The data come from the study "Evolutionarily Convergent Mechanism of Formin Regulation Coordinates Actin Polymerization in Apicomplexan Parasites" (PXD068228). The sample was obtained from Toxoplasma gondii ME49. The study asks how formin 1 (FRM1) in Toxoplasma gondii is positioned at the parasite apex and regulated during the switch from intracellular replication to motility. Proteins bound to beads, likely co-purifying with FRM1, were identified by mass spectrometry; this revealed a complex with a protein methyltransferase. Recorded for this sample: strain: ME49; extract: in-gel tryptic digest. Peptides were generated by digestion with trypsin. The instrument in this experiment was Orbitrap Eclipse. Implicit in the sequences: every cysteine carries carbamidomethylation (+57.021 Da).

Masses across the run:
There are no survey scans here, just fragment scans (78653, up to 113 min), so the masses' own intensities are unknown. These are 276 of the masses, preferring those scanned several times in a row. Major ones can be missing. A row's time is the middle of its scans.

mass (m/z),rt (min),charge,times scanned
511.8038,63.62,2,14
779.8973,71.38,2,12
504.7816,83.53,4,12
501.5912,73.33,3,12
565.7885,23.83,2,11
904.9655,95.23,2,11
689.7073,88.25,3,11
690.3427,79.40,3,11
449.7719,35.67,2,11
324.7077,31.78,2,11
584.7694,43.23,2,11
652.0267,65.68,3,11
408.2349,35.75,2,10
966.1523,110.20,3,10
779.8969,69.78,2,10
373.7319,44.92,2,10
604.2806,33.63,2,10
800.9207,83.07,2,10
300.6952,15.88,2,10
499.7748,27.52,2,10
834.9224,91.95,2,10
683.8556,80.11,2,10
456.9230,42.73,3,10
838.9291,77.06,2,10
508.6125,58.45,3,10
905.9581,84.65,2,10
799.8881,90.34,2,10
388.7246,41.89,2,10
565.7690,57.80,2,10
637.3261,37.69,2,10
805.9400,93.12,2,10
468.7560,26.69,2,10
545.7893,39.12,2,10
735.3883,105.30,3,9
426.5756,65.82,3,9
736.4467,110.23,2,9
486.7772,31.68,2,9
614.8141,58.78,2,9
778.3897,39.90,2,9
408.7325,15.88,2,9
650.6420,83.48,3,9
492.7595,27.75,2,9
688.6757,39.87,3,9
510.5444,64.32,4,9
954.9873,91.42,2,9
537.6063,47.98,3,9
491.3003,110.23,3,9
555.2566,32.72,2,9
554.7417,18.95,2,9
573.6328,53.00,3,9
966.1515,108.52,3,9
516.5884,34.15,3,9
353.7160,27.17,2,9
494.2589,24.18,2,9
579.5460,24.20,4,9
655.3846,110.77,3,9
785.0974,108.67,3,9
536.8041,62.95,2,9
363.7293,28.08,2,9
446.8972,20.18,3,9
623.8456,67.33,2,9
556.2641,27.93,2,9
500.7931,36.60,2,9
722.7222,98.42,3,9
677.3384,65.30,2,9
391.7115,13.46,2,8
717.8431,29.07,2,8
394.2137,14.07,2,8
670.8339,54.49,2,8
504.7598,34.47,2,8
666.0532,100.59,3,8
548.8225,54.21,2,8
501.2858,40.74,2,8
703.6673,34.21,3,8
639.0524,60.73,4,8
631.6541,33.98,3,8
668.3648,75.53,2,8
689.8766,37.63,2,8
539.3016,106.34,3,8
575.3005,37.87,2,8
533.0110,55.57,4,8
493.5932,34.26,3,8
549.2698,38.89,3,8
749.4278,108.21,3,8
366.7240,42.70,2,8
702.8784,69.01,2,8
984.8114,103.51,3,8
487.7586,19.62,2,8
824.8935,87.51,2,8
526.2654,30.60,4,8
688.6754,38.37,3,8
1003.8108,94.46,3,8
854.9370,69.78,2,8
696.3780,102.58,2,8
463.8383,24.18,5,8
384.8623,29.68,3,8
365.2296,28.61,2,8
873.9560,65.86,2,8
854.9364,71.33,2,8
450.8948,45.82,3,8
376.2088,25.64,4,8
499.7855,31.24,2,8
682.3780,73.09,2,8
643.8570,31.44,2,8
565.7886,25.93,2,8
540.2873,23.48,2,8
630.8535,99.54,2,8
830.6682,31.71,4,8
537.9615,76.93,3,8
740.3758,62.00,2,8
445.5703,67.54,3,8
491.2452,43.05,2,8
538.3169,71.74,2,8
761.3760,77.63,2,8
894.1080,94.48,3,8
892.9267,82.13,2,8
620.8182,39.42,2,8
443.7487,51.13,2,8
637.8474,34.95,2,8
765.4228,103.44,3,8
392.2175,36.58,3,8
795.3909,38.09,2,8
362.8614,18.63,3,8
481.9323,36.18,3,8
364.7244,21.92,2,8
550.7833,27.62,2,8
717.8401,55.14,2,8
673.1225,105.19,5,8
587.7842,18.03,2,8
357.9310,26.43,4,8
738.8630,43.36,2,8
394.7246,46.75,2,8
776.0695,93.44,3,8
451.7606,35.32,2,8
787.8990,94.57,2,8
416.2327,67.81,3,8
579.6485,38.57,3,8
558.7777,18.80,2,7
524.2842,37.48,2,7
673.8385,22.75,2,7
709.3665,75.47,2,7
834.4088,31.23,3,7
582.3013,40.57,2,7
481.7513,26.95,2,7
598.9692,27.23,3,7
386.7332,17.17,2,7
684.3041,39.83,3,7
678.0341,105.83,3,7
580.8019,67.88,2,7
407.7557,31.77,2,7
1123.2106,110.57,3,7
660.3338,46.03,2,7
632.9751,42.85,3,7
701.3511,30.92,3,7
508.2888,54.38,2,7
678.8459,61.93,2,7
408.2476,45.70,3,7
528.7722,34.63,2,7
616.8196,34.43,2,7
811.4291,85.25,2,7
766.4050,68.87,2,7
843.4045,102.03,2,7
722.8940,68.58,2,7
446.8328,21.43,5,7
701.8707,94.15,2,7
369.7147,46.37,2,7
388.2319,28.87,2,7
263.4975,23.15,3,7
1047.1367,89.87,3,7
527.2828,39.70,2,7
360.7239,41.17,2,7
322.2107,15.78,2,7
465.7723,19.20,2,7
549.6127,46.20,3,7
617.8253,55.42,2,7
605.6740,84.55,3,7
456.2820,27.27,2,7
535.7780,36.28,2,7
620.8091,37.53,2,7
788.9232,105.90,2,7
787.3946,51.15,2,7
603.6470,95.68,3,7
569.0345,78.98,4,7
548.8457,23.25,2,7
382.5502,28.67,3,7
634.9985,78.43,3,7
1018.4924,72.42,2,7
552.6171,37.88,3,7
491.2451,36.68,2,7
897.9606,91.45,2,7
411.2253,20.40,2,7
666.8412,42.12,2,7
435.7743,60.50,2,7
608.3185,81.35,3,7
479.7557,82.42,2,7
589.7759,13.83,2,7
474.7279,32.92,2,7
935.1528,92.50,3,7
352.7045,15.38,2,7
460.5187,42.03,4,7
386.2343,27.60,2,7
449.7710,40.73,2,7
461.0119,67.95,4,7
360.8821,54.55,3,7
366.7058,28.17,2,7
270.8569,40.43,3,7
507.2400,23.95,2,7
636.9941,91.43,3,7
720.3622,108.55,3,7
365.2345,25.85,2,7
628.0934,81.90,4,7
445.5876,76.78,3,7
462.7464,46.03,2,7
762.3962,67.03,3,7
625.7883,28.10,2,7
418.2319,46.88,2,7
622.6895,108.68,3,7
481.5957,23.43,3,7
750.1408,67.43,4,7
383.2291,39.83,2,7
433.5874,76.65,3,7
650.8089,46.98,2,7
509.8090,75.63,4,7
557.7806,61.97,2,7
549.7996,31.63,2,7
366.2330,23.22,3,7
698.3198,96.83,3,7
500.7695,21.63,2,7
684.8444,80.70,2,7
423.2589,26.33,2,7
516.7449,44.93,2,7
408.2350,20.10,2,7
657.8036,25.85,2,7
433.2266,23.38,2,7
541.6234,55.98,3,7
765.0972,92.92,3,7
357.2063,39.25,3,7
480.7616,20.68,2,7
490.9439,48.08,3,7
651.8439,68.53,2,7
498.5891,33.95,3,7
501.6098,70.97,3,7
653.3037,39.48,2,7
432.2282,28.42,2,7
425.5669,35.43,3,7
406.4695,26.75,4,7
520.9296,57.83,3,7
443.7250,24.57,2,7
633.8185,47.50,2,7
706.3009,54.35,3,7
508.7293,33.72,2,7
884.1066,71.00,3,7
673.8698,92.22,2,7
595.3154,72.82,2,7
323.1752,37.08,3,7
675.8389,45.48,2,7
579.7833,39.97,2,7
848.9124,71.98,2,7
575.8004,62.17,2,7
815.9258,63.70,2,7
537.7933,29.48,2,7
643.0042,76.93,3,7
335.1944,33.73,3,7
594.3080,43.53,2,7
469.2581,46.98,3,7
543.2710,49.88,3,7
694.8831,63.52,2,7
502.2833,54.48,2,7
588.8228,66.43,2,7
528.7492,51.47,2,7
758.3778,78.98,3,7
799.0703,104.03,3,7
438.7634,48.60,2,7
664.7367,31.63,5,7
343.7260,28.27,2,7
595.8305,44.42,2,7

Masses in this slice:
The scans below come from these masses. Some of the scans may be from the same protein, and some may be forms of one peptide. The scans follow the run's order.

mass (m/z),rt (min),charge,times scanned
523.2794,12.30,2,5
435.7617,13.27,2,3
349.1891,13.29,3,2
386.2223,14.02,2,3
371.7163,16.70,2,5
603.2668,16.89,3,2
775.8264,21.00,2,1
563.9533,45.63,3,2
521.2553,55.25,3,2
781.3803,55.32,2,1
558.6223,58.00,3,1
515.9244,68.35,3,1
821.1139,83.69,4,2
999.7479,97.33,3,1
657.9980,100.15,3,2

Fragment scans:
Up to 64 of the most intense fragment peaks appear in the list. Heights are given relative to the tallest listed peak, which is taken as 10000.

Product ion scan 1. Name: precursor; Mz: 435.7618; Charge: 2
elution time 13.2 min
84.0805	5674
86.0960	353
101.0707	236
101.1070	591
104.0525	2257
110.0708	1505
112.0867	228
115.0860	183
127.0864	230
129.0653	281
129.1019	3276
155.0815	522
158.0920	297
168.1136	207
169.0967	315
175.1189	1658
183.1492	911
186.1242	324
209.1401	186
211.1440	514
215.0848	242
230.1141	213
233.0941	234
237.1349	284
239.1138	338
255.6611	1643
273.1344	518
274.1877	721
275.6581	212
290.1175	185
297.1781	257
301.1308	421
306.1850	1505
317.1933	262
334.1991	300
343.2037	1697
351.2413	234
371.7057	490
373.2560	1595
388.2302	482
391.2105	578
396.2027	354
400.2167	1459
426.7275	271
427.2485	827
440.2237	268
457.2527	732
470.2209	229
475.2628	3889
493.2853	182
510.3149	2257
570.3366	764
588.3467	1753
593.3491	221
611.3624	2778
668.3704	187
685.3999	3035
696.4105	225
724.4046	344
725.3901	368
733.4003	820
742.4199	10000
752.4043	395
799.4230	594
Candidate: KGPLSAAAR (0.99)
Peak identities: [(742.42, "y8"), (84.08, "Imm-K-NH3"), (475.26, "y5"), (685.40, "y7"), (588.35, "y6"), (343.20, "y7++"), (175.12, "y1"), (183.15, "internal PL-CO"), (427.25, "precursor-NH3++"), (570.34, "y6-H2O"), (457.25, "y5-H2O"), (101.11, "a1"), (155.08, "internal GP"), (211.14, "internal PL"), (388.23, "y4"), (725.39, "y8-NH3"), (86.10, "Imm-L/I"), (724.40, "y8-H2O"), (186.12, "b2"), (169.10, "b2-NH3"), (334.20, "y7-H2O++"), (158.09, "y1-NH3"), (317.19, "y3"), (127.09, "internal GP-CO"), (112.09, "Imm-R-NH3"), (696.41, "b8"), (230.11, "internal SAA"), (168.11, "b2-H2O"), (668.37, "y7-NH3")]
Probably co-isolated: AGMTHVVR (2+, m/z 435.73): b2 129.07, y2 274.19, y3 373.26, y4 510.31, y5 611.36, y7 799.42

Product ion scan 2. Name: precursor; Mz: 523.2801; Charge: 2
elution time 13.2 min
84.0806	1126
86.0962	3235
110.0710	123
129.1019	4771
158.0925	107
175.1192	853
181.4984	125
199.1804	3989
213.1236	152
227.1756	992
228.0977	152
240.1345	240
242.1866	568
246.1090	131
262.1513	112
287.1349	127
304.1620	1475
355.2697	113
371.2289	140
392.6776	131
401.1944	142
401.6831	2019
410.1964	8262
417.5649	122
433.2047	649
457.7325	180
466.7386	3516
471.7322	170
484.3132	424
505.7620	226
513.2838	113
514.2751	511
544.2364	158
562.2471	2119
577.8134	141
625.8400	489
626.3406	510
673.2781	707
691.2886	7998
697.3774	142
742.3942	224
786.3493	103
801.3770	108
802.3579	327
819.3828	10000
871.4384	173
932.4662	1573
Candidate: LLKEEEER (0.99)
Peak identities: [(819.38, "y6"), (410.20, "y6++"), (691.29, "y5"), (199.18, "a2"), (466.74, "y7++"), (86.10, "Imm-L/I"), (562.25, "y4"), (401.68, "y6-NH3++"), (932.47, "y7"), (304.16, "y2"), (84.08, "Imm-K-NH3"), (227.18, "b2"), (175.12, "y1"), (673.28, "y5-H2O"), (433.20, "y3"), (242.19, "internal LK"), (514.28, "precursor-H2O++"), (484.31, "b4"), (802.36, "y6-NH3"), (742.39, "b6"), (457.73, "y7-H2O++"), (871.44, "b7"), (544.24, "y4-H2O"), (401.19, "y6-H2O++"), (371.23, "internal LKE"), (287.13, "y2-NH3"), (355.27, "b3"), (801.38, "y6-H2O"), (158.09, "y1-NH3")]

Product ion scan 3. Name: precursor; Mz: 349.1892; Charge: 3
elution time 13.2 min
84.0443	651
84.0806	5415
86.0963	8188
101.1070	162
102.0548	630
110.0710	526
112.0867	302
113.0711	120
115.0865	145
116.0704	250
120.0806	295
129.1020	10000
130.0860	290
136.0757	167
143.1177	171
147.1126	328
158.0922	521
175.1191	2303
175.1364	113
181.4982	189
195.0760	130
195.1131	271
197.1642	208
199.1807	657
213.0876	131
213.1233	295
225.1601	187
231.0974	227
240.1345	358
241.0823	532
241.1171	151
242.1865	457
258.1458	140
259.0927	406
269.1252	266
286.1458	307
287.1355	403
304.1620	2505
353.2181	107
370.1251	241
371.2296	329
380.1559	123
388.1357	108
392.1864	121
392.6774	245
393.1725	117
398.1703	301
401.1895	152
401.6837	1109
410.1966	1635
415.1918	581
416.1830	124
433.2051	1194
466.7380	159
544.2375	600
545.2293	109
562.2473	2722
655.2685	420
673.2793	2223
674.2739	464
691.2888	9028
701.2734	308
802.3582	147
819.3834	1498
The same neutral mass as scan 2, in a different charge state and at about the same time. Shared peaks include scan 2's y1, y2, y3, y4, y5, y6, y6++ and y7++.
Candidate: LLKEEEER (0.99)
Peak identities: [(691.29, "y5"), (86.10, "Imm-L/I"), (84.08, "Imm-K-NH3"), (562.25, "y4"), (304.16, "y2"), (175.12, "y1"), (673.28, "y5-H2O"), (410.20, "y6++"), (819.38, "y6"), (433.21, "y3"), (401.68, "y6-NH3++"), (199.18, "a2"), (84.04, "Imm-E-H2O"), (102.05, "Imm-E"), (544.24, "y4-H2O"), (415.19, "y3-H2O"), (241.08, "internal EE-H2O"), (158.09, "y1-NH3"), (242.19, "internal LK"), (259.09, "internal EE"), (287.14, "y2-NH3"), (240.13, "internal KE-H2O"), (371.23, "internal LKE"), (112.09, "Imm-R-NH3"), (370.13, "internal EEE-H2O"), (231.10, "internal EE-CO"), (101.11, "Imm-K"), (466.74, "y7++"), (401.19, "y6-H2O++"), (802.36, "y6-NH3"), (258.15, "internal KE"), (388.14, "internal EEE"), (353.22, "internal LKE-H2O")]

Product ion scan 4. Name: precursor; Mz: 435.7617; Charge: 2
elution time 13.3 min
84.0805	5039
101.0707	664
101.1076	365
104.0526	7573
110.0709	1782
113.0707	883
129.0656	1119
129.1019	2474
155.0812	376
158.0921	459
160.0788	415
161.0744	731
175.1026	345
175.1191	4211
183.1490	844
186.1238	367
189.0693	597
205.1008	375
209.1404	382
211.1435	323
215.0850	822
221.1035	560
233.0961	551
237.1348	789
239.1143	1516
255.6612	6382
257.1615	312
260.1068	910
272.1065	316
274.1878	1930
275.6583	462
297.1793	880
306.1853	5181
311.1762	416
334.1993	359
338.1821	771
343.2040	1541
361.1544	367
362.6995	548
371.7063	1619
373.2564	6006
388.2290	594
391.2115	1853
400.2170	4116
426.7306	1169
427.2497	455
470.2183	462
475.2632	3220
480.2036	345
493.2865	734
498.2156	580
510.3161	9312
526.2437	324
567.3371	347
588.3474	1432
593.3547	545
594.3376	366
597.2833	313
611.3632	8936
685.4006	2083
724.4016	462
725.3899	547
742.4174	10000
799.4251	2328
The same precursor as scan 1 and at about the same time. The peaks in common include scan 1's b2, y1, y4, y5, y6, y7, y7++ and y8.
Candidate: KGPLSAAAR (0.99)
Peak identities: [(742.42, "y8"), (84.08, "Imm-K-NH3"), (175.12, "y1"), (475.26, "y5"), (685.40, "y7"), (343.20, "y7++"), (588.35, "y6"), (388.23, "y4"), (725.39, "y8-NH3"), (158.09, "y1-NH3"), (427.25, "precursor-NH3++"), (186.12, "b2"), (101.11, "a1"), (334.20, "y7-H2O++")]
Probably co-isolated: AGMTHVVR (2+, m/z 435.73): b2 129.07, b3 260.11, y2 274.19, b4 361.15, y3 373.26, b5 498.22, y4 510.32, b6 597.28, y5 611.36, y7 799.43

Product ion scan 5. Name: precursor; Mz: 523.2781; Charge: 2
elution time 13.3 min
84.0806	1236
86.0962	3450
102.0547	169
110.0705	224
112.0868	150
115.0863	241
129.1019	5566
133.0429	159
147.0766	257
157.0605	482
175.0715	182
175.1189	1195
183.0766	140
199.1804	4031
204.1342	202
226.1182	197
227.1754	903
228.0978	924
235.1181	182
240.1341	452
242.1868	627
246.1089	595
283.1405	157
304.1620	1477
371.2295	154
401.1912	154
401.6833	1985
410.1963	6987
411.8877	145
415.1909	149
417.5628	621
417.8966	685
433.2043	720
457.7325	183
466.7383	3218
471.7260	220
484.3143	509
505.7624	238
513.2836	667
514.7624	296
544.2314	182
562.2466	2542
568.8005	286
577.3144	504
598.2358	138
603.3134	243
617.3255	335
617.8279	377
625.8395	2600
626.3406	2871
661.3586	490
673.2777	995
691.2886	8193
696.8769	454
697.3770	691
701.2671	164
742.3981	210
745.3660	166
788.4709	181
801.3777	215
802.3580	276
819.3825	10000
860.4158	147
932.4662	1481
The same precursor as scan 2 and at about the same time. The peaks in common include that scan's y2, y3, y4, y5, y6, y6++, y7 and y7++.
Candidate: LLKEEEER (0.99)
Peak identities: [(819.38, "y6"), (691.29, "y5"), (410.20, "y6++"), (199.18, "a2"), (86.10, "Imm-L/I"), (466.74, "y7++"), (562.25, "y4"), (401.68, "y6-NH3++"), (932.47, "y7"), (304.16, "y2"), (84.08, "Imm-K-NH3"), (175.12, "y1"), (673.28, "y5-H2O"), (227.18, "b2"), (433.20, "y3"), (242.19, "internal LK"), (484.31, "b4"), (514.76, "precursor-NH3++"), (802.36, "y6-NH3"), (801.38, "y6-H2O"), (742.40, "b6"), (457.73, "y7-H2O++"), (544.23, "y4-H2O"), (102.05, "Imm-E"), (371.23, "internal LKE"), (401.19, "y6-H2O++"), (112.09, "Imm-R-NH3"), (415.19, "y3-H2O")]

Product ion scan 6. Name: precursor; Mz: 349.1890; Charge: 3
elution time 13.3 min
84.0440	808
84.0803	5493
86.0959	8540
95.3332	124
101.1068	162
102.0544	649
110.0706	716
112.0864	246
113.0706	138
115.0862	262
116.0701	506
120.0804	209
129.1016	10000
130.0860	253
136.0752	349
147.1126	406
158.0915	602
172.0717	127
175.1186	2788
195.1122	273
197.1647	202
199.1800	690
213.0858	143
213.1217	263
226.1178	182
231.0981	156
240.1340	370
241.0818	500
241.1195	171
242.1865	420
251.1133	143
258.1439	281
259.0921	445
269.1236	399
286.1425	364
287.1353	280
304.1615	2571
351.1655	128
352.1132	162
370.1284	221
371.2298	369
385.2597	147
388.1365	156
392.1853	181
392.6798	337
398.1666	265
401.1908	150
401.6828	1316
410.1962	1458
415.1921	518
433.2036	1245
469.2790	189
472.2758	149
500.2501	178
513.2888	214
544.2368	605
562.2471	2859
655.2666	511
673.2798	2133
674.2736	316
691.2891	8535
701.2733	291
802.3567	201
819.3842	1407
Same neutral mass as scan 2, at another charge and at about the same time. Shared peaks include that scan's y1, y2, y3, y4, y5, y6 and y6++.
Candidate: LLKEEEER (0.99)
Peak identities: [(86.10, "Imm-L/I"), (691.29, "y5"), (84.08, "Imm-K-NH3"), (562.25, "y4"), (175.12, "y1"), (304.16, "y2"), (673.28, "y5-H2O"), (410.20, "y6++"), (819.38, "y6"), (401.68, "y6-NH3++"), (433.20, "y3"), (84.04, "Imm-E-H2O"), (199.18, "a2"), (102.05, "Imm-E"), (544.24, "y4-H2O"), (158.09, "y1-NH3"), (415.19, "y3-H2O"), (241.08, "internal EE-H2O"), (259.09, "internal EE"), (242.19, "internal LK"), (240.13, "internal KE-H2O"), (371.23, "internal LKE"), (258.14, "internal KE"), (287.14, "y2-NH3"), (112.09, "Imm-R-NH3"), (802.36, "y6-NH3"), (101.11, "Imm-K"), (231.10, "internal EE-CO"), (388.14, "internal EEE"), (401.19, "y6-H2O++")]

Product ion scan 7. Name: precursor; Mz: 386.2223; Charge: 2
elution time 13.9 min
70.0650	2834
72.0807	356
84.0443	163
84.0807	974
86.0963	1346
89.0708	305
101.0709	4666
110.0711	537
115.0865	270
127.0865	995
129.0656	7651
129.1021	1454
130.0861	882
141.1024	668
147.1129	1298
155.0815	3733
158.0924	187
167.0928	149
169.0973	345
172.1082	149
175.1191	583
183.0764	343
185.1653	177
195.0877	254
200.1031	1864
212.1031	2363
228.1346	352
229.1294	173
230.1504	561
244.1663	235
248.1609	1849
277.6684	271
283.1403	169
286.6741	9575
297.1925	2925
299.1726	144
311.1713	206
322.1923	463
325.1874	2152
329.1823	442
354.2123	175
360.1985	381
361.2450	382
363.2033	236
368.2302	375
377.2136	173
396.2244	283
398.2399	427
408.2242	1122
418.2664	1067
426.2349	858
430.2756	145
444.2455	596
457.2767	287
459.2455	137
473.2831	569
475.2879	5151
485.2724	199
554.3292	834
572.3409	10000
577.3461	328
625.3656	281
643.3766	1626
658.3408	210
Candidate: GAAPGGLTK (0.99)
Peak identities: [(572.34, "y6"), (286.67, "y6++"), (129.07, "b2"), (475.29, "y5"), (101.07, "a2"), (155.08, "internal PG"), (70.07, "Imm-P"), (212.10, "internal PGG"), (325.19, "internal PGGL"), (200.10, "b3"), (248.16, "y2"), (643.38, "y7"), (129.10, "y1-H2O"), (86.10, "Imm-L/I"), (147.11, "y1"), (418.27, "y4"), (127.09, "internal PG-CO"), (84.08, "Imm-K-NH3"), (130.09, "y1-NH3"), (426.23, "internal PGGLT"), (554.33, "y6-H2O"), (141.10, "internal AP-CO"), (230.15, "y2-H2O"), (322.19, "y7++"), (329.18, "internal GGLT"), (361.25, "y3"), (228.13, "internal GGL"), (169.10, "internal AP"), (457.28, "y5-H2O"), (625.37, "y7-H2O"), (277.67, "y6-H2O++"), (377.21, "precursor-H2O++"), (283.14, "internal APGG"), (172.11, "a3")]

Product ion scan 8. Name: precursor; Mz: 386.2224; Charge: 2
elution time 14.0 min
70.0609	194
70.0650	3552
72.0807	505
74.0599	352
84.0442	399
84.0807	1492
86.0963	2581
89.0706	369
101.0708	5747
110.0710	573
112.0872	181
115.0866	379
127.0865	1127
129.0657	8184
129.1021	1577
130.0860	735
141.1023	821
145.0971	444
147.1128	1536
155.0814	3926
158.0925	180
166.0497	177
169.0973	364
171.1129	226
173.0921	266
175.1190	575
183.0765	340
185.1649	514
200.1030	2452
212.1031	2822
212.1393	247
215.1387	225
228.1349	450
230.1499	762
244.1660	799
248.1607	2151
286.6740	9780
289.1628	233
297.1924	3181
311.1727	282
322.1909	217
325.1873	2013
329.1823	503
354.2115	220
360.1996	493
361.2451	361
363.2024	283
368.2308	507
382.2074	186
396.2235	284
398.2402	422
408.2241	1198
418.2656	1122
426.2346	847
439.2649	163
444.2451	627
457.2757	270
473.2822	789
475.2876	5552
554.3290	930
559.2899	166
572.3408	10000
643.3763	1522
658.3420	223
Same precursor as scan 7 and at about the same time. Recurring here: scan 7's y2, y3, y4, y5, y6, y6++, y7 and y7++.
Candidate: GAAPGGLTK (0.99)
Peak identities: [(572.34, "y6"), (286.67, "y6++"), (129.07, "b2"), (101.07, "a2"), (475.29, "y5"), (155.08, "internal PG"), (70.07, "Imm-P"), (212.10, "internal PGG"), (86.10, "Imm-L/I"), (200.10, "b3"), (248.16, "y2"), (325.19, "internal PGGL"), (129.10, "y1-H2O"), (147.11, "y1"), (643.38, "y7"), (84.08, "Imm-K-NH3"), (127.09, "internal PG-CO"), (418.27, "y4"), (554.33, "y6-H2O"), (426.23, "internal PGGLT"), (141.10, "internal AP-CO"), (230.15, "y2-H2O"), (130.09, "y1-NH3"), (329.18, "internal GGLT"), (228.13, "internal GGL"), (169.10, "internal AP"), (361.25, "y3"), (74.06, "Imm-T"), (457.28, "y5-H2O"), (171.11, "internal GL"), (215.14, "internal LT"), (322.19, "y7++")]

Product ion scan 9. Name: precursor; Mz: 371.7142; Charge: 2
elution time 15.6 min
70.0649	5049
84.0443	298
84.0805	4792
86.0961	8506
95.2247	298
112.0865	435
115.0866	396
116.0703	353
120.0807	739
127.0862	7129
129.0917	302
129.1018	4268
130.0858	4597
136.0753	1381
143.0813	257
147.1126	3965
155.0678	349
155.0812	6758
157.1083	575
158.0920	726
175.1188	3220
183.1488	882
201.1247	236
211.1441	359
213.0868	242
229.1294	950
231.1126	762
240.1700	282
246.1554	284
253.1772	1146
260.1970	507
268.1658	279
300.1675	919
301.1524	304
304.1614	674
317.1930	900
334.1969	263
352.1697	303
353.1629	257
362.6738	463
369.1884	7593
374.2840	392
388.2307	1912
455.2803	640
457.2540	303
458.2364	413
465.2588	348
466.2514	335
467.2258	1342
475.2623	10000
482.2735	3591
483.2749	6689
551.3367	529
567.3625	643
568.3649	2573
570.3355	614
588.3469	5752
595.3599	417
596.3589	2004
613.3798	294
Against scan 4, this peptide measures about 128.10 Da lighter. The peaks in common include scan 4's y1, y4, y5 and y6.
Candidate: GPLSAAAR (0.99)
Peak identities: [(475.26, "y5"), (86.10, "Imm-L/I"), (127.09, "a2"), (155.08, "b2"), (588.35, "y6"), (70.06, "Imm-P"), (175.12, "y1"), (388.23, "y4"), (229.13, "y2-NH3"), (300.17, "y3-NH3"), (317.19, "y3"), (183.15, "internal PL-CO"), (158.09, "y1-NH3"), (570.34, "y6-H2O"), (157.11, "y1-H2O"), (112.09, "Imm-R-NH3"), (458.24, "y5-NH3"), (115.09, "internal AA-CO"), (211.14, "internal PL"), (301.15, "internal SAAA"), (457.25, "y5-H2O"), (246.16, "y2"), (240.17, "a3"), (268.17, "b3"), (334.20, "y7-H2O++"), (143.08, "internal AA"), (201.12, "internal LS")]

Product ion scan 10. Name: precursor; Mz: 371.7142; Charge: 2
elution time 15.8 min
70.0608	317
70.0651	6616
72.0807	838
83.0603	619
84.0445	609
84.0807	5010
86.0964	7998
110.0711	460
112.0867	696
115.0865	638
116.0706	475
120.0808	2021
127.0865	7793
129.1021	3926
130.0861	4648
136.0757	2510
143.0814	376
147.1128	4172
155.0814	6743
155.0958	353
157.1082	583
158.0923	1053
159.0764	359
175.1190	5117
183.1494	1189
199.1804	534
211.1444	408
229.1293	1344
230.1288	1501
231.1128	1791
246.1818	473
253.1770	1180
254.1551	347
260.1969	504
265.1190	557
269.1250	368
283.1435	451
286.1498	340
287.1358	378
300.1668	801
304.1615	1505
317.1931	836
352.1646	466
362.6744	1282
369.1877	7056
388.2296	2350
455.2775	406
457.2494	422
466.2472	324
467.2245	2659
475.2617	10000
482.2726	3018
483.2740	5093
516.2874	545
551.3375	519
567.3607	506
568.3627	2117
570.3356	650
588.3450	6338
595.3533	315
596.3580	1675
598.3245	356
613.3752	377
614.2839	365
The same precursor as scan 9 and at about the same time. The peaks in common include scan 9's b2, y1, y3, y4, y5 and y6.
Candidate: GPLSAAAR (0.99)
Peak identities: [(475.26, "y5"), (86.10, "Imm-L/I"), (127.09, "a2"), (155.08, "b2"), (70.07, "Imm-P"), (588.35, "y6"), (175.12, "y1"), (388.23, "y4"), (229.13, "y2-NH3"), (183.15, "internal PL-CO"), (158.09, "y1-NH3"), (317.19, "y3"), (300.17, "y3-NH3"), (112.09, "Imm-R-NH3"), (570.34, "y6-H2O"), (115.09, "internal AA-CO"), (157.11, "y1-H2O"), (457.25, "y5-H2O"), (211.14, "internal PL"), (143.08, "internal AA"), (159.08, "internal SA")]

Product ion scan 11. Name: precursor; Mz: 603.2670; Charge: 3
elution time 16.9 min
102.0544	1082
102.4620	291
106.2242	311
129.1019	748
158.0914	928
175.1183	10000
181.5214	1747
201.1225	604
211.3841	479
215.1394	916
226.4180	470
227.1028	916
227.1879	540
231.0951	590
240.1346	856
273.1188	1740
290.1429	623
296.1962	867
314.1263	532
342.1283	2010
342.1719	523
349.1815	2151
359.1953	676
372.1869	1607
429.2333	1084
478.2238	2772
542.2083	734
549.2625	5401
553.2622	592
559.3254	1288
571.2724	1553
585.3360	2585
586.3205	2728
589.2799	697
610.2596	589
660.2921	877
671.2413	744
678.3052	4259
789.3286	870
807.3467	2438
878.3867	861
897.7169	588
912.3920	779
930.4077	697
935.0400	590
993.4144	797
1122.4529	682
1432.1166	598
Candidate: EKTETPEDAEEAESSR (0.99)
Peak identities: [(175.12, "y1"), (549.26, "y5"), (678.31, "y6"), (478.22, "y4"), (807.35, "y7"), (349.18, "y3"), (342.13, "internal PED"), (571.27, "b5-H2O"), (102.05, "a1"), (158.09, "y1-NH3"), (227.10, "internal PE"), (660.29, "y6-H2O"), (789.33, "y7-H2O"), (878.39, "y8"), (240.13, "b2-H2O"), (993.41, "y9"), (912.39, "b8-H2O"), (542.21, "internal PEDAE"), (589.28, "b5"), (930.41, "b8"), (1122.45, "y10"), (359.20, "b3"), (231.10, "internal TE"), (610.26, "y11++"), (342.17, "b3-NH3")]

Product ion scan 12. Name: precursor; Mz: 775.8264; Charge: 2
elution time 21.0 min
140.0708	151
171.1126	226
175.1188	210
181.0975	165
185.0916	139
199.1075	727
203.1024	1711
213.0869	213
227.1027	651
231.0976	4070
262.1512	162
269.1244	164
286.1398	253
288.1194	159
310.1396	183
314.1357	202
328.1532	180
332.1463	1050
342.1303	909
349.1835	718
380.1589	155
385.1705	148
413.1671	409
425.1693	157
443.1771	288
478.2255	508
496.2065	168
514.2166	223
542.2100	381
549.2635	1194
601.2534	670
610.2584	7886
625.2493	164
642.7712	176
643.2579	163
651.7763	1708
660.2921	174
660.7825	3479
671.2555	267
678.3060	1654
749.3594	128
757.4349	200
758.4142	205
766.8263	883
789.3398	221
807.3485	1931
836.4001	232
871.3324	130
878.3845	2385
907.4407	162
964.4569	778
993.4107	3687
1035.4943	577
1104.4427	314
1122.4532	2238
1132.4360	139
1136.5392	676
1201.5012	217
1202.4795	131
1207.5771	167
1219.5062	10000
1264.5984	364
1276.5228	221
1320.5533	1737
Relative to scan 11, the neutral mass is about 257.14 Da lighter. Recurring here: that scan's y4, y5, y6, y7, y8, y9, y10 and y11++. Shifted by that mass: scan 11's b5 to 332.15 (b3 here).
Candidate: TETPEDAEEAESSR (0.99)
Peak identities: [(1219.51, "y11"), (610.26, "y11++"), (231.10, "b2"), (993.41, "y9"), (660.78, "y12++"), (878.38, "y8"), (1122.45, "y10"), (807.35, "y7"), (1320.55, "y12"), (203.10, "a2"), (651.78, "y12-H2O++"), (678.31, "y6"), (549.26, "y5"), (332.15, "b3"), (342.13, "internal PED"), (766.83, "precursor-H2O++"), (199.11, "internal TP"), (349.18, "y3"), (601.25, "y11-H2O++"), (227.10, "internal PE"), (478.23, "y4"), (413.17, "internal PEDA"), (542.21, "internal PEDAE"), (1104.44, "y10-H2O"), (443.18, "internal TPED"), (671.26, "internal PEDAEE"), (171.11, "internal TP-CO"), (789.34, "y7-H2O"), (1201.50, "y11-H2O"), (213.09, "b2-H2O"), (175.12, "y1"), (314.14, "b3-H2O"), (310.14, "internal ETP-H2O"), (328.15, "internal ETP"), (660.29, "y6-H2O"), (181.10, "internal TP-H2O"), (262.15, "y2"), (288.12, "internal AES"), (1202.48, "b11")]

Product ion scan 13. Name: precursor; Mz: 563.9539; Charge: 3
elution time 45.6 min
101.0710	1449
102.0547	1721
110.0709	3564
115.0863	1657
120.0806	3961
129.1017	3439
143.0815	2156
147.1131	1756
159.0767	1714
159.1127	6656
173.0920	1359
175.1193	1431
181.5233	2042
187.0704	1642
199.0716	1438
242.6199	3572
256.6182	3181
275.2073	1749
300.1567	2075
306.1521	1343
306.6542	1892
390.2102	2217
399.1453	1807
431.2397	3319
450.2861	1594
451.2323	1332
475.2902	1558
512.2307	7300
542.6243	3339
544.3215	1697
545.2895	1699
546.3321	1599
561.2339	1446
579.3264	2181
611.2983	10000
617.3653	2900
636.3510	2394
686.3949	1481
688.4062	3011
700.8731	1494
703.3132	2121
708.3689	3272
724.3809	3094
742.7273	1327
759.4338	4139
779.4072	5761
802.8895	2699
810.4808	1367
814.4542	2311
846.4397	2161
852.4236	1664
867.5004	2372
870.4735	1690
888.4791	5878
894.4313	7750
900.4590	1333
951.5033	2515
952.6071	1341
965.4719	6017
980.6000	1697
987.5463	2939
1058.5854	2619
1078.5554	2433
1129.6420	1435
Candidate: AAM(+15.99)EAAAAVEAAAAAEKK (0.99)
Peak identities: [(888.48, "y9"), (759.43, "y8"), (129.10, "y1-H2O"), (542.62, "precursor-CH4SO+++"), (688.41, "y7"), (987.55, "y10"), (617.37, "y6"), (1058.59, "y11"), (636.35, "y14++"), (143.08, "b2"), (703.31, "b8"), (300.16, "internal AVE"), (147.11, "y1"), (275.21, "y2"), (102.05, "Imm-E"), (870.47, "y9-H2O"), (115.09, "a2"), (546.33, "y5"), (475.29, "y4"), (700.87, "y15++"), (561.23, "b6")]
Probably co-isolated: HM(+15.99)NIVLADAEEFRK (3+, m/z 563.62): b3 399.15, y3 450.29, b4 512.23, y4 579.33, b5 611.30, y5 708.37, b6 724.38, y6 779.41, y7 894.43, y8 965.47, y9 1078.56

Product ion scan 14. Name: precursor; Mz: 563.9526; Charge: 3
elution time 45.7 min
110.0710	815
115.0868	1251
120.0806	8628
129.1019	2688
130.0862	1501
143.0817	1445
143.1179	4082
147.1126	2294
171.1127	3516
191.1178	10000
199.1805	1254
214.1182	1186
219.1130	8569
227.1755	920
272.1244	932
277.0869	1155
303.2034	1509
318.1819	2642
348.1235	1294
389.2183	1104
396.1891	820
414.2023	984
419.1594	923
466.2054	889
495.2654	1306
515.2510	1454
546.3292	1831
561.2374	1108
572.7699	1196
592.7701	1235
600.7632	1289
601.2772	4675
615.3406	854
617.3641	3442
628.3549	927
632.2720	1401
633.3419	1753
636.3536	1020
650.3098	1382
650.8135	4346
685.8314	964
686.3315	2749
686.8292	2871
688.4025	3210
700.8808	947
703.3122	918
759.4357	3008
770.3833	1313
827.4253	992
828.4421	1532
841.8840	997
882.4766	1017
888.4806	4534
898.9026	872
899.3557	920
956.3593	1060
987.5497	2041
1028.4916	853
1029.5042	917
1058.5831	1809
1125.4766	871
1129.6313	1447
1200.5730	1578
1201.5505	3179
The same precursor as scan 13 and at about the same time. Recurring here: scan 13's y6, y7, y8, y9, y10, y11, y14++ and y15++.
Candidate: AAM(+15.99)EAAAAVEAAAAAEKK (0.99)
Peak identities: [(888.48, "y9"), (617.36, "y6"), (688.40, "y7"), (759.44, "y8"), (129.10, "y1-H2O"), (147.11, "y1"), (987.55, "y10"), (546.33, "y5"), (1058.58, "y11"), (130.09, "y1-NH3"), (1129.63, "y12"), (143.08, "b2"), (632.27, "b7"), (348.12, "internal AM(+15.99)E"), (115.09, "a2"), (214.12, "internal AAA"), (561.24, "b6"), (636.35, "y14++"), (700.88, "y15++"), (272.12, "internal EAA"), (419.16, "b4"), (703.31, "b8")]
Probably co-isolated: AFVAVGDSNGHCGLGVK (3+, m/z 563.28): b2 219.11, y3 303.20, b3 318.18, b4 389.22, y6 633.34, y8 827.43, y10 1028.49

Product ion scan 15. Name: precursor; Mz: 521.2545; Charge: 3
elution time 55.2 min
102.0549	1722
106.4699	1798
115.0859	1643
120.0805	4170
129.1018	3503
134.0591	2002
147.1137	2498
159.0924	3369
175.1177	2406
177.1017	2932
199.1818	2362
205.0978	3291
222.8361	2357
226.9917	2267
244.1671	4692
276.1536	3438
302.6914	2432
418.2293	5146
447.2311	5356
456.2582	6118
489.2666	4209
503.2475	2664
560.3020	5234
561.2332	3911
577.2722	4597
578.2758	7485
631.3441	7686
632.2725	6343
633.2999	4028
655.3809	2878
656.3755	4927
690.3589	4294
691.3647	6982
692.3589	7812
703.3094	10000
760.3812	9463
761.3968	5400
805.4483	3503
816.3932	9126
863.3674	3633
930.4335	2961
Against scan 14, this peptide measures about 128.09 Da lighter. Shared peaks include that scan's b6, b7, b8 and y1. Moved by the same mass: that scan's y5 to 418.23 (y4 here), y6 to 489.27 (y5 here), y7 to 560.30 (y6 here), y8 to 631.34 (y7 here), y9 to 760.38 (y8 here).
Candidate: AAM(+15.99)EAAAAVEAAAAAEK (0.99)
Peak identities: [(703.31, "b8"), (760.38, "y8"), (631.34, "y7"), (632.27, "b7"), (560.30, "y6"), (418.23, "y4"), (489.27, "y5"), (561.23, "b6"), (129.10, "y1-H2O"), (276.15, "y2"), (147.11, "y1"), (102.05, "Imm-E"), (115.09, "a2")]

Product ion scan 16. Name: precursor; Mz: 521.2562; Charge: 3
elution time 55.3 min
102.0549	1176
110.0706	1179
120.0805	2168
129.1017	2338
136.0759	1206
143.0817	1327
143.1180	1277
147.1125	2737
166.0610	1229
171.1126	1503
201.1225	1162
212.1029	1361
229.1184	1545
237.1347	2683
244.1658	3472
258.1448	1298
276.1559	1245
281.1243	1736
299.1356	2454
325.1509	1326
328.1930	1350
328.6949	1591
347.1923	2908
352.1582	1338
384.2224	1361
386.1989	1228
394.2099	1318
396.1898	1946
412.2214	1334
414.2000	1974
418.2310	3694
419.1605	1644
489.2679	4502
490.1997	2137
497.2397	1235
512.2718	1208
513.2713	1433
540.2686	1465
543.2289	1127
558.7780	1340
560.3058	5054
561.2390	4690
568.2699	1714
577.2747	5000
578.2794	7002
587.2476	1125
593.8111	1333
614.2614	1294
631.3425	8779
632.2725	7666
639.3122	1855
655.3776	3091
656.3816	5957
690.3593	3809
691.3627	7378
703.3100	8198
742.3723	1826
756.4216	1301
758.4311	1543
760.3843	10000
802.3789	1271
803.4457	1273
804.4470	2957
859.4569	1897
The same precursor as scan 15 and at about the same time. Shared peaks include scan 15's b8, y1, y2, y4, y5, y6, y7 and y8.
Candidate: AAM(+15.99)EAAAAVEAAAAAEK (0.99)
Peak identities: [(760.38, "y8"), (631.34, "y7"), (703.31, "b8"), (632.27, "b7"), (560.31, "y6"), (561.24, "b6"), (489.27, "y5"), (418.23, "y4"), (347.19, "y3"), (147.11, "y1"), (129.10, "y1-H2O"), (490.20, "b5"), (859.46, "y9"), (639.31, "b8-CH4SO"), (742.37, "y8-H2O"), (568.27, "b7-CH4SO"), (419.16, "b4"), (229.12, "internal VE"), (171.11, "internal AV"), (143.08, "b2"), (258.14, "y2-H2O"), (614.26, "b7-H2O"), (143.12, "internal AV-CO"), (802.38, "b9"), (276.16, "y2"), (497.24, "b6-CH4SO"), (102.05, "Imm-E"), (201.12, "internal VE-CO"), (543.23, "b6-H2O")]

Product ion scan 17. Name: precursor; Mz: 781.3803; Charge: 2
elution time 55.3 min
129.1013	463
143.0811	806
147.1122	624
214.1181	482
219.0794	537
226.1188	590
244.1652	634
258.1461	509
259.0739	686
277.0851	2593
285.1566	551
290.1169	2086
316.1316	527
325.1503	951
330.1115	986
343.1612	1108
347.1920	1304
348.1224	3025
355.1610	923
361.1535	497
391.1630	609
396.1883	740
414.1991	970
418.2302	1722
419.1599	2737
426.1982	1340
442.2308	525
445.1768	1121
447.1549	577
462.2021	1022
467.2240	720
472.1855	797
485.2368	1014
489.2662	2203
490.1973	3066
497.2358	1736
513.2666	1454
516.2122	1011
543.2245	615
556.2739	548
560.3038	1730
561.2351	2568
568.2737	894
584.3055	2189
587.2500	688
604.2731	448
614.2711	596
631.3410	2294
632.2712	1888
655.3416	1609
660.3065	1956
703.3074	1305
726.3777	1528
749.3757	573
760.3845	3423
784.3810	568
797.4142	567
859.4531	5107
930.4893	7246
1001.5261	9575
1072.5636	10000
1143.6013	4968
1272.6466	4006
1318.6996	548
The same neutral mass as scan 16, in a different charge state and at about the same time. The peaks in common include scan 16's y1, y3, y4, y5, y6, y7, y8 and y9.
Candidate: AAM(+15.99)EAAAAVEAAAAAEK (0.99)
Peak identities: [(1072.56, "y12"), (1001.53, "y11"), (930.49, "y10"), (859.45, "y9"), (1143.60, "y13"), (1272.65, "y14"), (760.38, "y8"), (490.20, "b5"), (348.12, "internal AM(+15.99)E"), (419.16, "b4"), (277.09, "internal M(+15.99)E"), (561.24, "b6"), (631.34, "y7"), (489.27, "y5"), (290.12, "b3"), (632.27, "b7"), (497.24, "b6-CH4SO"), (560.30, "y6"), (418.23, "y4"), (426.20, "b5-CH4SO"), (703.31, "b8"), (347.19, "y3"), (343.16, "internal EAAA"), (462.20, "a5"), (330.11, "internal AM(+15.99)E-H2O"), (355.16, "b4-CH4SO"), (568.27, "b7-CH4SO"), (143.08, "b2"), (472.19, "b5-H2O"), (259.07, "internal M(+15.99)E-H2O"), (147.11, "y1"), (543.22, "b6-H2O"), (391.16, "a4"), (226.12, "b3-CH4SO"), (749.38, "precursor-CH4SO++"), (285.16, "internal AAAA"), (219.08, "internal AM(+15.99)"), (258.15, "y2-H2O"), (214.12, "internal AAA"), (129.10, "y1-H2O"), (604.27, "a7")]

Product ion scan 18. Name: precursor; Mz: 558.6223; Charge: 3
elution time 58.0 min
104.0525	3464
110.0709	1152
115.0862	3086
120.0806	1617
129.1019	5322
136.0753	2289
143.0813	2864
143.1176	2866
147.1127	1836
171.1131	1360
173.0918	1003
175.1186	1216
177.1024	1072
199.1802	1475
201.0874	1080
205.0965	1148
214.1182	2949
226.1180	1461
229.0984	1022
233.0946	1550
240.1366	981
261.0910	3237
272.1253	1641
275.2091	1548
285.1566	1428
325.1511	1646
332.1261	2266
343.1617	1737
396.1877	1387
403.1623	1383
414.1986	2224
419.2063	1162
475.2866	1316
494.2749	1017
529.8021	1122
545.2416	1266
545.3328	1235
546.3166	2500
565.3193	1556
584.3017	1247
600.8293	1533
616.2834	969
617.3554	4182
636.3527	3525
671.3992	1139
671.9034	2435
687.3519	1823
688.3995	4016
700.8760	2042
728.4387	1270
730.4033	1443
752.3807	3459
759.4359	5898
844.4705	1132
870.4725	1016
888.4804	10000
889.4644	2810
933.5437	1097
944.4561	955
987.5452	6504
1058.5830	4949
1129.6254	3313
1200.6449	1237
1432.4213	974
Against scan 14, the neutral mass is about 15.99 Da lighter. Recurring here: that scan's y7, y8, y9, y10, y11, y12, y14++ and y15++. Shifted by that mass: that scan's b4 to 403.16, b6 to 545.24, b7 to 616.28.
Candidate: AAMEAAAAVEAAAAAEKK (0.99)
Peak identities: [(888.48, "y9"), (987.55, "y10"), (759.44, "y8"), (129.10, "y1-H2O"), (1058.58, "y11"), (617.36, "y6"), (688.40, "y7"), (636.35, "y14++"), (104.05, "Imm-M"), (1129.63, "y12"), (261.09, "internal ME"), (115.09, "a2"), (214.12, "internal AAA"), (143.12, "internal AV-CO"), (143.08, "b2"), (546.32, "y5"), (332.13, "internal AME"), (700.88, "y15++"), (147.11, "y1"), (343.16, "internal EAAA"), (272.13, "internal EAA"), (565.32, "y12++"), (233.09, "internal ME-CO"), (275.21, "y2"), (600.83, "y13++"), (285.16, "internal AAAA"), (403.16, "b4"), (171.11, "internal AV"), (475.29, "y4"), (545.24, "b6"), (1200.64, "y13"), (529.80, "y11++"), (201.09, "internal EA"), (494.27, "y10++"), (870.47, "y9-H2O"), (173.09, "internal EA-CO"), (616.28, "b7")]

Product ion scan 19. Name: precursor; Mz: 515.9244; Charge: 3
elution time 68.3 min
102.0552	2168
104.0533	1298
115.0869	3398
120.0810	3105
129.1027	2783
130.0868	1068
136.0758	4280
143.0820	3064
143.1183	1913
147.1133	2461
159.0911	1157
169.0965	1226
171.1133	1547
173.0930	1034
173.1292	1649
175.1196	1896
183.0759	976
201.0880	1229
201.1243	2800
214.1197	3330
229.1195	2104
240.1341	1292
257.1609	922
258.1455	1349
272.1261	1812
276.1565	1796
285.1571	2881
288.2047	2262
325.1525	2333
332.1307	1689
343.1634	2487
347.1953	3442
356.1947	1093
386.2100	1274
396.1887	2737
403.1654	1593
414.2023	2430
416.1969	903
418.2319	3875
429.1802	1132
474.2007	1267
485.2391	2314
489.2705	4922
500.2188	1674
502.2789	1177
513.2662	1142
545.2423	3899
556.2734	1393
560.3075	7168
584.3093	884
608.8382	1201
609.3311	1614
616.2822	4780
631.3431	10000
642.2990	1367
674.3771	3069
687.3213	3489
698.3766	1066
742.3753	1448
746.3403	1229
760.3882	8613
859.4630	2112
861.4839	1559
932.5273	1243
Relative to scan 15, this peptide measures about 15.99 Da lighter. Recurring here: that scan's y1, y2, y4, y5, y6, y7 and y8. Shifted by that mass: scan 15's b6 to 545.24, b7 to 616.28, b8 to 687.32.
Candidate: AAMEAAAAVEAAAAAEK (0.99)
Peak identities: [(631.34, "y7"), (760.39, "y8"), (560.31, "y6"), (489.27, "y5"), (616.28, "b7"), (545.24, "b6"), (418.23, "y4"), (687.32, "b8"), (347.20, "y3"), (115.09, "a2"), (214.12, "internal AAA"), (143.08, "b2"), (285.16, "internal AAAA"), (201.12, "internal VE-CO"), (129.10, "y1-H2O"), (343.16, "internal EAAA"), (147.11, "y1"), (102.06, "Imm-E"), (859.46, "y9"), (229.12, "internal VE"), (143.12, "internal AV-CO"), (272.13, "internal EAA"), (276.16, "y2"), (332.13, "internal AME"), (403.17, "b4"), (171.11, "internal AV"), (742.38, "y8-H2O"), (258.15, "y2-H2O"), (104.05, "Imm-M"), (474.20, "b5"), (201.09, "internal EA"), (130.09, "y1-NH3"), (173.09, "internal EA-CO"), (183.08, "internal EA-H2O")]

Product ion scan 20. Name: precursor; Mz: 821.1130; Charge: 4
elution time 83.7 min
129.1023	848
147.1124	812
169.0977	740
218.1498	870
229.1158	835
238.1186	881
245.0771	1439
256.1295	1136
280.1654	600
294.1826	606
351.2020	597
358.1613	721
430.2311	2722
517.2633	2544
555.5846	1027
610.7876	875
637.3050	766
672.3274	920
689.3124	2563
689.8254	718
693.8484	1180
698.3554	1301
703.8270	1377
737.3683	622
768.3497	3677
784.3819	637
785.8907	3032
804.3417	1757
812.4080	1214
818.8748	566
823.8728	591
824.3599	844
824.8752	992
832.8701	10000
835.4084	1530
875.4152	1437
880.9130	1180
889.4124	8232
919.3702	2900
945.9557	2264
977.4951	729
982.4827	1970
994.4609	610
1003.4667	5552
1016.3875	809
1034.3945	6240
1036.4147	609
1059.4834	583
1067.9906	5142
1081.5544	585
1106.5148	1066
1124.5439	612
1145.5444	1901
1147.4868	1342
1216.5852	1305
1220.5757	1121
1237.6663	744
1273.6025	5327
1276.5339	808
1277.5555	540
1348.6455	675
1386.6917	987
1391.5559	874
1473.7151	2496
Candidate: RKEEEPAHENWEELLDELDDDGDSPDAK (0.99)
Peak identities: [(832.87, "b13++"), (889.41, "b14++"), (1034.39, "y10"), (1003.47, "b16++"), (1067.99, "b17++"), (768.35, "b12++"), (919.37, "y9"), (430.23, "y4"), (689.31, "y7"), (517.26, "y5"), (945.96, "b15++"), (804.34, "y8"), (245.08, "internal DE"), (703.83, "b11++"), (1147.49, "y11"), (880.91, "b14-NH3++"), (1220.58, "b10"), (1106.51, "b9"), (555.58, "b13+++"), (672.33, "b5"), (610.79, "b10++"), (1391.56, "y13"), (218.15, "y2"), (129.10, "y1-H2O"), (824.36, "b13-NH3++"), (147.11, "y1"), (1016.39, "y10-H2O"), (1276.53, "y12"), (977.50, "b8"), (358.16, "internal LDE"), (1124.54, "b18++"), (994.46, "b16-H2O++"), (823.87, "b13-H2O++"), (1059.48, "b17-NH3++")]
Probably co-isolated: APSLGAYFHFEQFK (2+, m/z 821.41): b2 169.10, b3 256.13, y2 294.18, y5 698.36, y6 835.41, y7 982.48, y8 1145.54, y9 1216.59, y10 1273.60, y11 1386.69, y12 1473.72

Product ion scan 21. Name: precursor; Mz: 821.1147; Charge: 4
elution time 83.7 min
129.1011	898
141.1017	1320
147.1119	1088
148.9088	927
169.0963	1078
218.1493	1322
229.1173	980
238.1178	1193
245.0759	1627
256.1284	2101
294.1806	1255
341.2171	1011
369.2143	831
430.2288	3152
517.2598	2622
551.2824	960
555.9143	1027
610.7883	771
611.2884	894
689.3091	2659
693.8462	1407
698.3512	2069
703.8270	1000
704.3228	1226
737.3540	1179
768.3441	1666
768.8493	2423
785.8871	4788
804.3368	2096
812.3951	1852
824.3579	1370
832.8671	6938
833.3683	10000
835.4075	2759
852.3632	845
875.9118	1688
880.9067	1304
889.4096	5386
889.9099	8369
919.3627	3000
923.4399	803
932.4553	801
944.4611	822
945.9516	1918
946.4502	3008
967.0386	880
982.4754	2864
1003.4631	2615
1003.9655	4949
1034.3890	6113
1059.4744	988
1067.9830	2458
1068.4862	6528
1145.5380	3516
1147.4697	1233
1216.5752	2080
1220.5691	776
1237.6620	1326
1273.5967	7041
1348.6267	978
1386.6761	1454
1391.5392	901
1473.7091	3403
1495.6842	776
Same precursor as scan 20 and at about the same time. The peaks in common include scan 20's y4, y5, y7, y8, y9, y10, y11 and y13.
Candidate: RKEEEPAHENWEELLDELDDDGDSPDAK (0.99)
Peak identities: [(833.37, "b13++ isotope"), (889.91, "b14++ isotope"), (832.87, "b13++"), (1034.39, "y10"), (889.41, "b14++"), (1003.97, "b16++ isotope"), (430.23, "y4"), (946.45, "b15++ isotope"), (919.36, "y9"), (689.31, "y7"), (517.26, "y5"), (1003.46, "b16++"), (1067.98, "b17++"), (768.85, "b12++ isotope"), (804.34, "y8"), (945.95, "b15++"), (768.34, "b12++"), (824.36, "b13-NH3++"), (218.15, "y2"), (1147.47, "y11"), (704.32, "b11++ isotope"), (147.11, "y1"), (703.83, "b11++"), (1059.47, "b17-NH3++"), (1391.54, "y13"), (129.10, "y1-H2O"), (611.29, "b10++ isotope"), (1220.57, "b10"), (610.79, "b10++")]
Probably co-isolated: APSLGAYFHFEQFK (2+, m/z 821.41): b2 169.10, b3 256.13, y2 294.18, b4 369.21, y4 551.28, y5 698.35, y6 835.41, b9 944.46, y7 982.48, y8 1145.54, y9 1216.58, y10 1273.60, b12 1348.63, y11 1386.68, y12 1473.71

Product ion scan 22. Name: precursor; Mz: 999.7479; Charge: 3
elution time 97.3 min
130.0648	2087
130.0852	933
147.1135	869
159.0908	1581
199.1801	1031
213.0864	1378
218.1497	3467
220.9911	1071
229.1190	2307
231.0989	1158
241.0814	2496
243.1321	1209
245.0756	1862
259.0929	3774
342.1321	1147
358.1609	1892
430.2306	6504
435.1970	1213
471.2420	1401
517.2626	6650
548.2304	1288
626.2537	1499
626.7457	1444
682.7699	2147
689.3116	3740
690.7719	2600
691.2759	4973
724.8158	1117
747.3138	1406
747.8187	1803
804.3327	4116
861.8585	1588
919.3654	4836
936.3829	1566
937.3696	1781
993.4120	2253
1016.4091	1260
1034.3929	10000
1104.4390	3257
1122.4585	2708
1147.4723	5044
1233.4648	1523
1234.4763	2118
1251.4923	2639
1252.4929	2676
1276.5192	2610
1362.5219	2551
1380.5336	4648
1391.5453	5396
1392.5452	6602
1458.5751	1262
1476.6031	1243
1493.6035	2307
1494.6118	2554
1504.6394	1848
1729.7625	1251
Compared with scan 20, the neutral mass is about 284.20 Da lighter. Shared peaks include that scan's y5, y7, y8, y9, y10, y11, y12 and y13. Shifted by that mass, divided by the ion's charge: scan 20's b12++ to 626.25 (b10++ here), b13++ to 690.77 (b11++ here), b14++ to 747.31 (b12++ here).
Candidate: EEEPAHENWEELLDELDDDGDSPDAK (0.99)
Peak identities: [(1034.39, "y10"), (517.26, "y5"), (1392.55, "y13 isotope"), (430.23, "y4"), (1391.55, "y13"), (1147.47, "y11"), (919.37, "y9"), (1380.53, "b11"), (804.33, "y8"), (259.09, "b2"), (689.31, "y7"), (218.15, "y2"), (1104.44, "b9-H2O"), (1122.46, "b9"), (1252.49, "b10 isotope"), (1251.49, "b10"), (1276.52, "y12"), (690.77, "b11++"), (1362.52, "b11-H2O"), (241.08, "b2-H2O"), (229.12, "internal LD"), (1234.48, "b10-NH3"), (358.16, "internal LDE"), (245.08, "internal DE"), (1504.64, "y14"), (747.82, "b12++ isotope"), (159.09, "Imm-W"), (626.25, "b10++"), (747.31, "b12++"), (471.24, "internal ELLD"), (213.09, "internal PD"), (1476.60, "b12-NH3"), (435.20, "internal EPAH"), (243.13, "internal EL"), (231.10, "a2"), (130.09, "y1-NH3"), (147.11, "y1")]

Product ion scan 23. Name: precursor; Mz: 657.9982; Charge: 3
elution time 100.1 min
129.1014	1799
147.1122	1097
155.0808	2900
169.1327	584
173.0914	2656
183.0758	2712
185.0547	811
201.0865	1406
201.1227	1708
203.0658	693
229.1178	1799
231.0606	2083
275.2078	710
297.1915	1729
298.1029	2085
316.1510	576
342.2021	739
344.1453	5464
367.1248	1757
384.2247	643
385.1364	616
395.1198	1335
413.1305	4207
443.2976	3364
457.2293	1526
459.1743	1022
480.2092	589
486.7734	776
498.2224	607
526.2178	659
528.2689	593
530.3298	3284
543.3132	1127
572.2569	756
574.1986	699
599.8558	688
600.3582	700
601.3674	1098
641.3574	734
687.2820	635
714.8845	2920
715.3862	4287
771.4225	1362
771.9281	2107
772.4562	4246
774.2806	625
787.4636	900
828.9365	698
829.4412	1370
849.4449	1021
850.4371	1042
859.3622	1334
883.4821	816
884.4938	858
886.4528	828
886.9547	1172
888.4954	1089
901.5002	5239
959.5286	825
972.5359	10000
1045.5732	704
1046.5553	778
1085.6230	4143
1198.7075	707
Candidate: EADDLDDLLAELESPAKK (0.99)
Peak identities: [(972.54, "y9"), (344.15, "internal DDL"), (901.50, "y8"), (715.39, "y13++ isotope"), (772.46, "y7"), (413.13, "b4-H2O"), (1085.62, "y10"), (443.30, "y4"), (530.33, "y5"), (714.88, "y13++"), (183.08, "b2-H2O"), (173.09, "a2"), (771.93, "y14++ isotope"), (298.10, "b3-H2O"), (231.06, "internal DD"), (129.10, "y1-H2O"), (229.12, "internal DL"), (297.19, "internal PAK"), (201.12, "internal DL-CO"), (457.23, "internal LDDL"), (201.09, "b2"), (829.44, "y15++ isotope"), (771.42, "y14++"), (886.95, "y16++ isotope"), (543.31, "y10++"), (147.11, "y1"), (459.17, "internal DDLD"), (886.45, "y16++"), (883.48, "y8-H2O"), (486.77, "y9++"), (342.20, "internal DLL"), (641.36, "y6-H2O"), (275.21, "y2"), (1198.71, "y11"), (600.36, "y11++ isotope"), (828.94, "y15++"), (203.07, "internal DD-CO"), (599.86, "y11++"), (526.22, "b5-H2O"), (384.22, "internal SPAK"), (774.28, "b7")]

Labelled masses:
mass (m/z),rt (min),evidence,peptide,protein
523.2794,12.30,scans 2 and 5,LLKEEEER,Eukaryotic translation initiation factor 5B (S8GDQ5)
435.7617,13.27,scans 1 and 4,KGPLSAAAR,Eukaryotic translation initiation factor 5B (S8GDQ5)
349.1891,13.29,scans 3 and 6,LLKEEEER,Eukaryotic translation initiation factor 5B (S8GDQ5)
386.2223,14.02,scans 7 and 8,GAAPGGLTK,Eukaryotic translation initiation factor 5B (S8GDQ5)
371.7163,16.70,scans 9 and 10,GPLSAAAR,Eukaryotic translation initiation factor 5B (S8GDQ5)
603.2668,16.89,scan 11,EKTETPEDAEEAESSR,Eukaryotic translation initiation factor 5B (S8GDQ5)
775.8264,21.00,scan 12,TETPEDAEEAESSR,Eukaryotic translation initiation factor 5B (S8GDQ5)
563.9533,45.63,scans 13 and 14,AAM(+15.99)EAAAAVEAAAAAEKK,Eukaryotic translation initiation factor 5B (S8GDQ5)
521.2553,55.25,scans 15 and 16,AAM(+15.99)EAAAAVEAAAAAEK,Eukaryotic translation initiation factor 5B (S8GDQ5)
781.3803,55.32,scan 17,AAM(+15.99)EAAAAVEAAAAAEK,Eukaryotic translation initiation factor 5B (S8GDQ5)
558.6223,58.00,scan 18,AAMEAAAAVEAAAAAEKK,Eukaryotic translation initiation factor 5B (S8GDQ5)
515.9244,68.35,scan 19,AAMEAAAAVEAAAAAEK,Eukaryotic translation initiation factor 5B (S8GDQ5)
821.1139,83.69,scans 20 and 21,RKEEEPAHENWEELLDELDDDGDSPDAK,Eukaryotic translation initiation factor 5B (S8GDQ5)
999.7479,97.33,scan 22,EEEPAHENWEELLDELDDDGDSPDAK,Eukaryotic translation initiation factor 5B (S8GDQ5)
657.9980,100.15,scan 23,EADDLDDLLAELESPAKK,Eukaryotic translation initiation factor 5B (S8GDQ5)

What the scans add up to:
- Scans 1, 2, 3, 4, 5, 6, 7, 8, 9, 10, 11, 12, 13, 14, 15, 16, 17, 18, 19, 20, 21, 22 and 23: 11 peptides of Eukaryotic translation initiation factor 5B (TGME49_214270, S8GDQ5). These scans cover residues 223-240, 269-277, 312-320, 328-335, 437-452, 465-492 and 515-532 of its 1144 residues.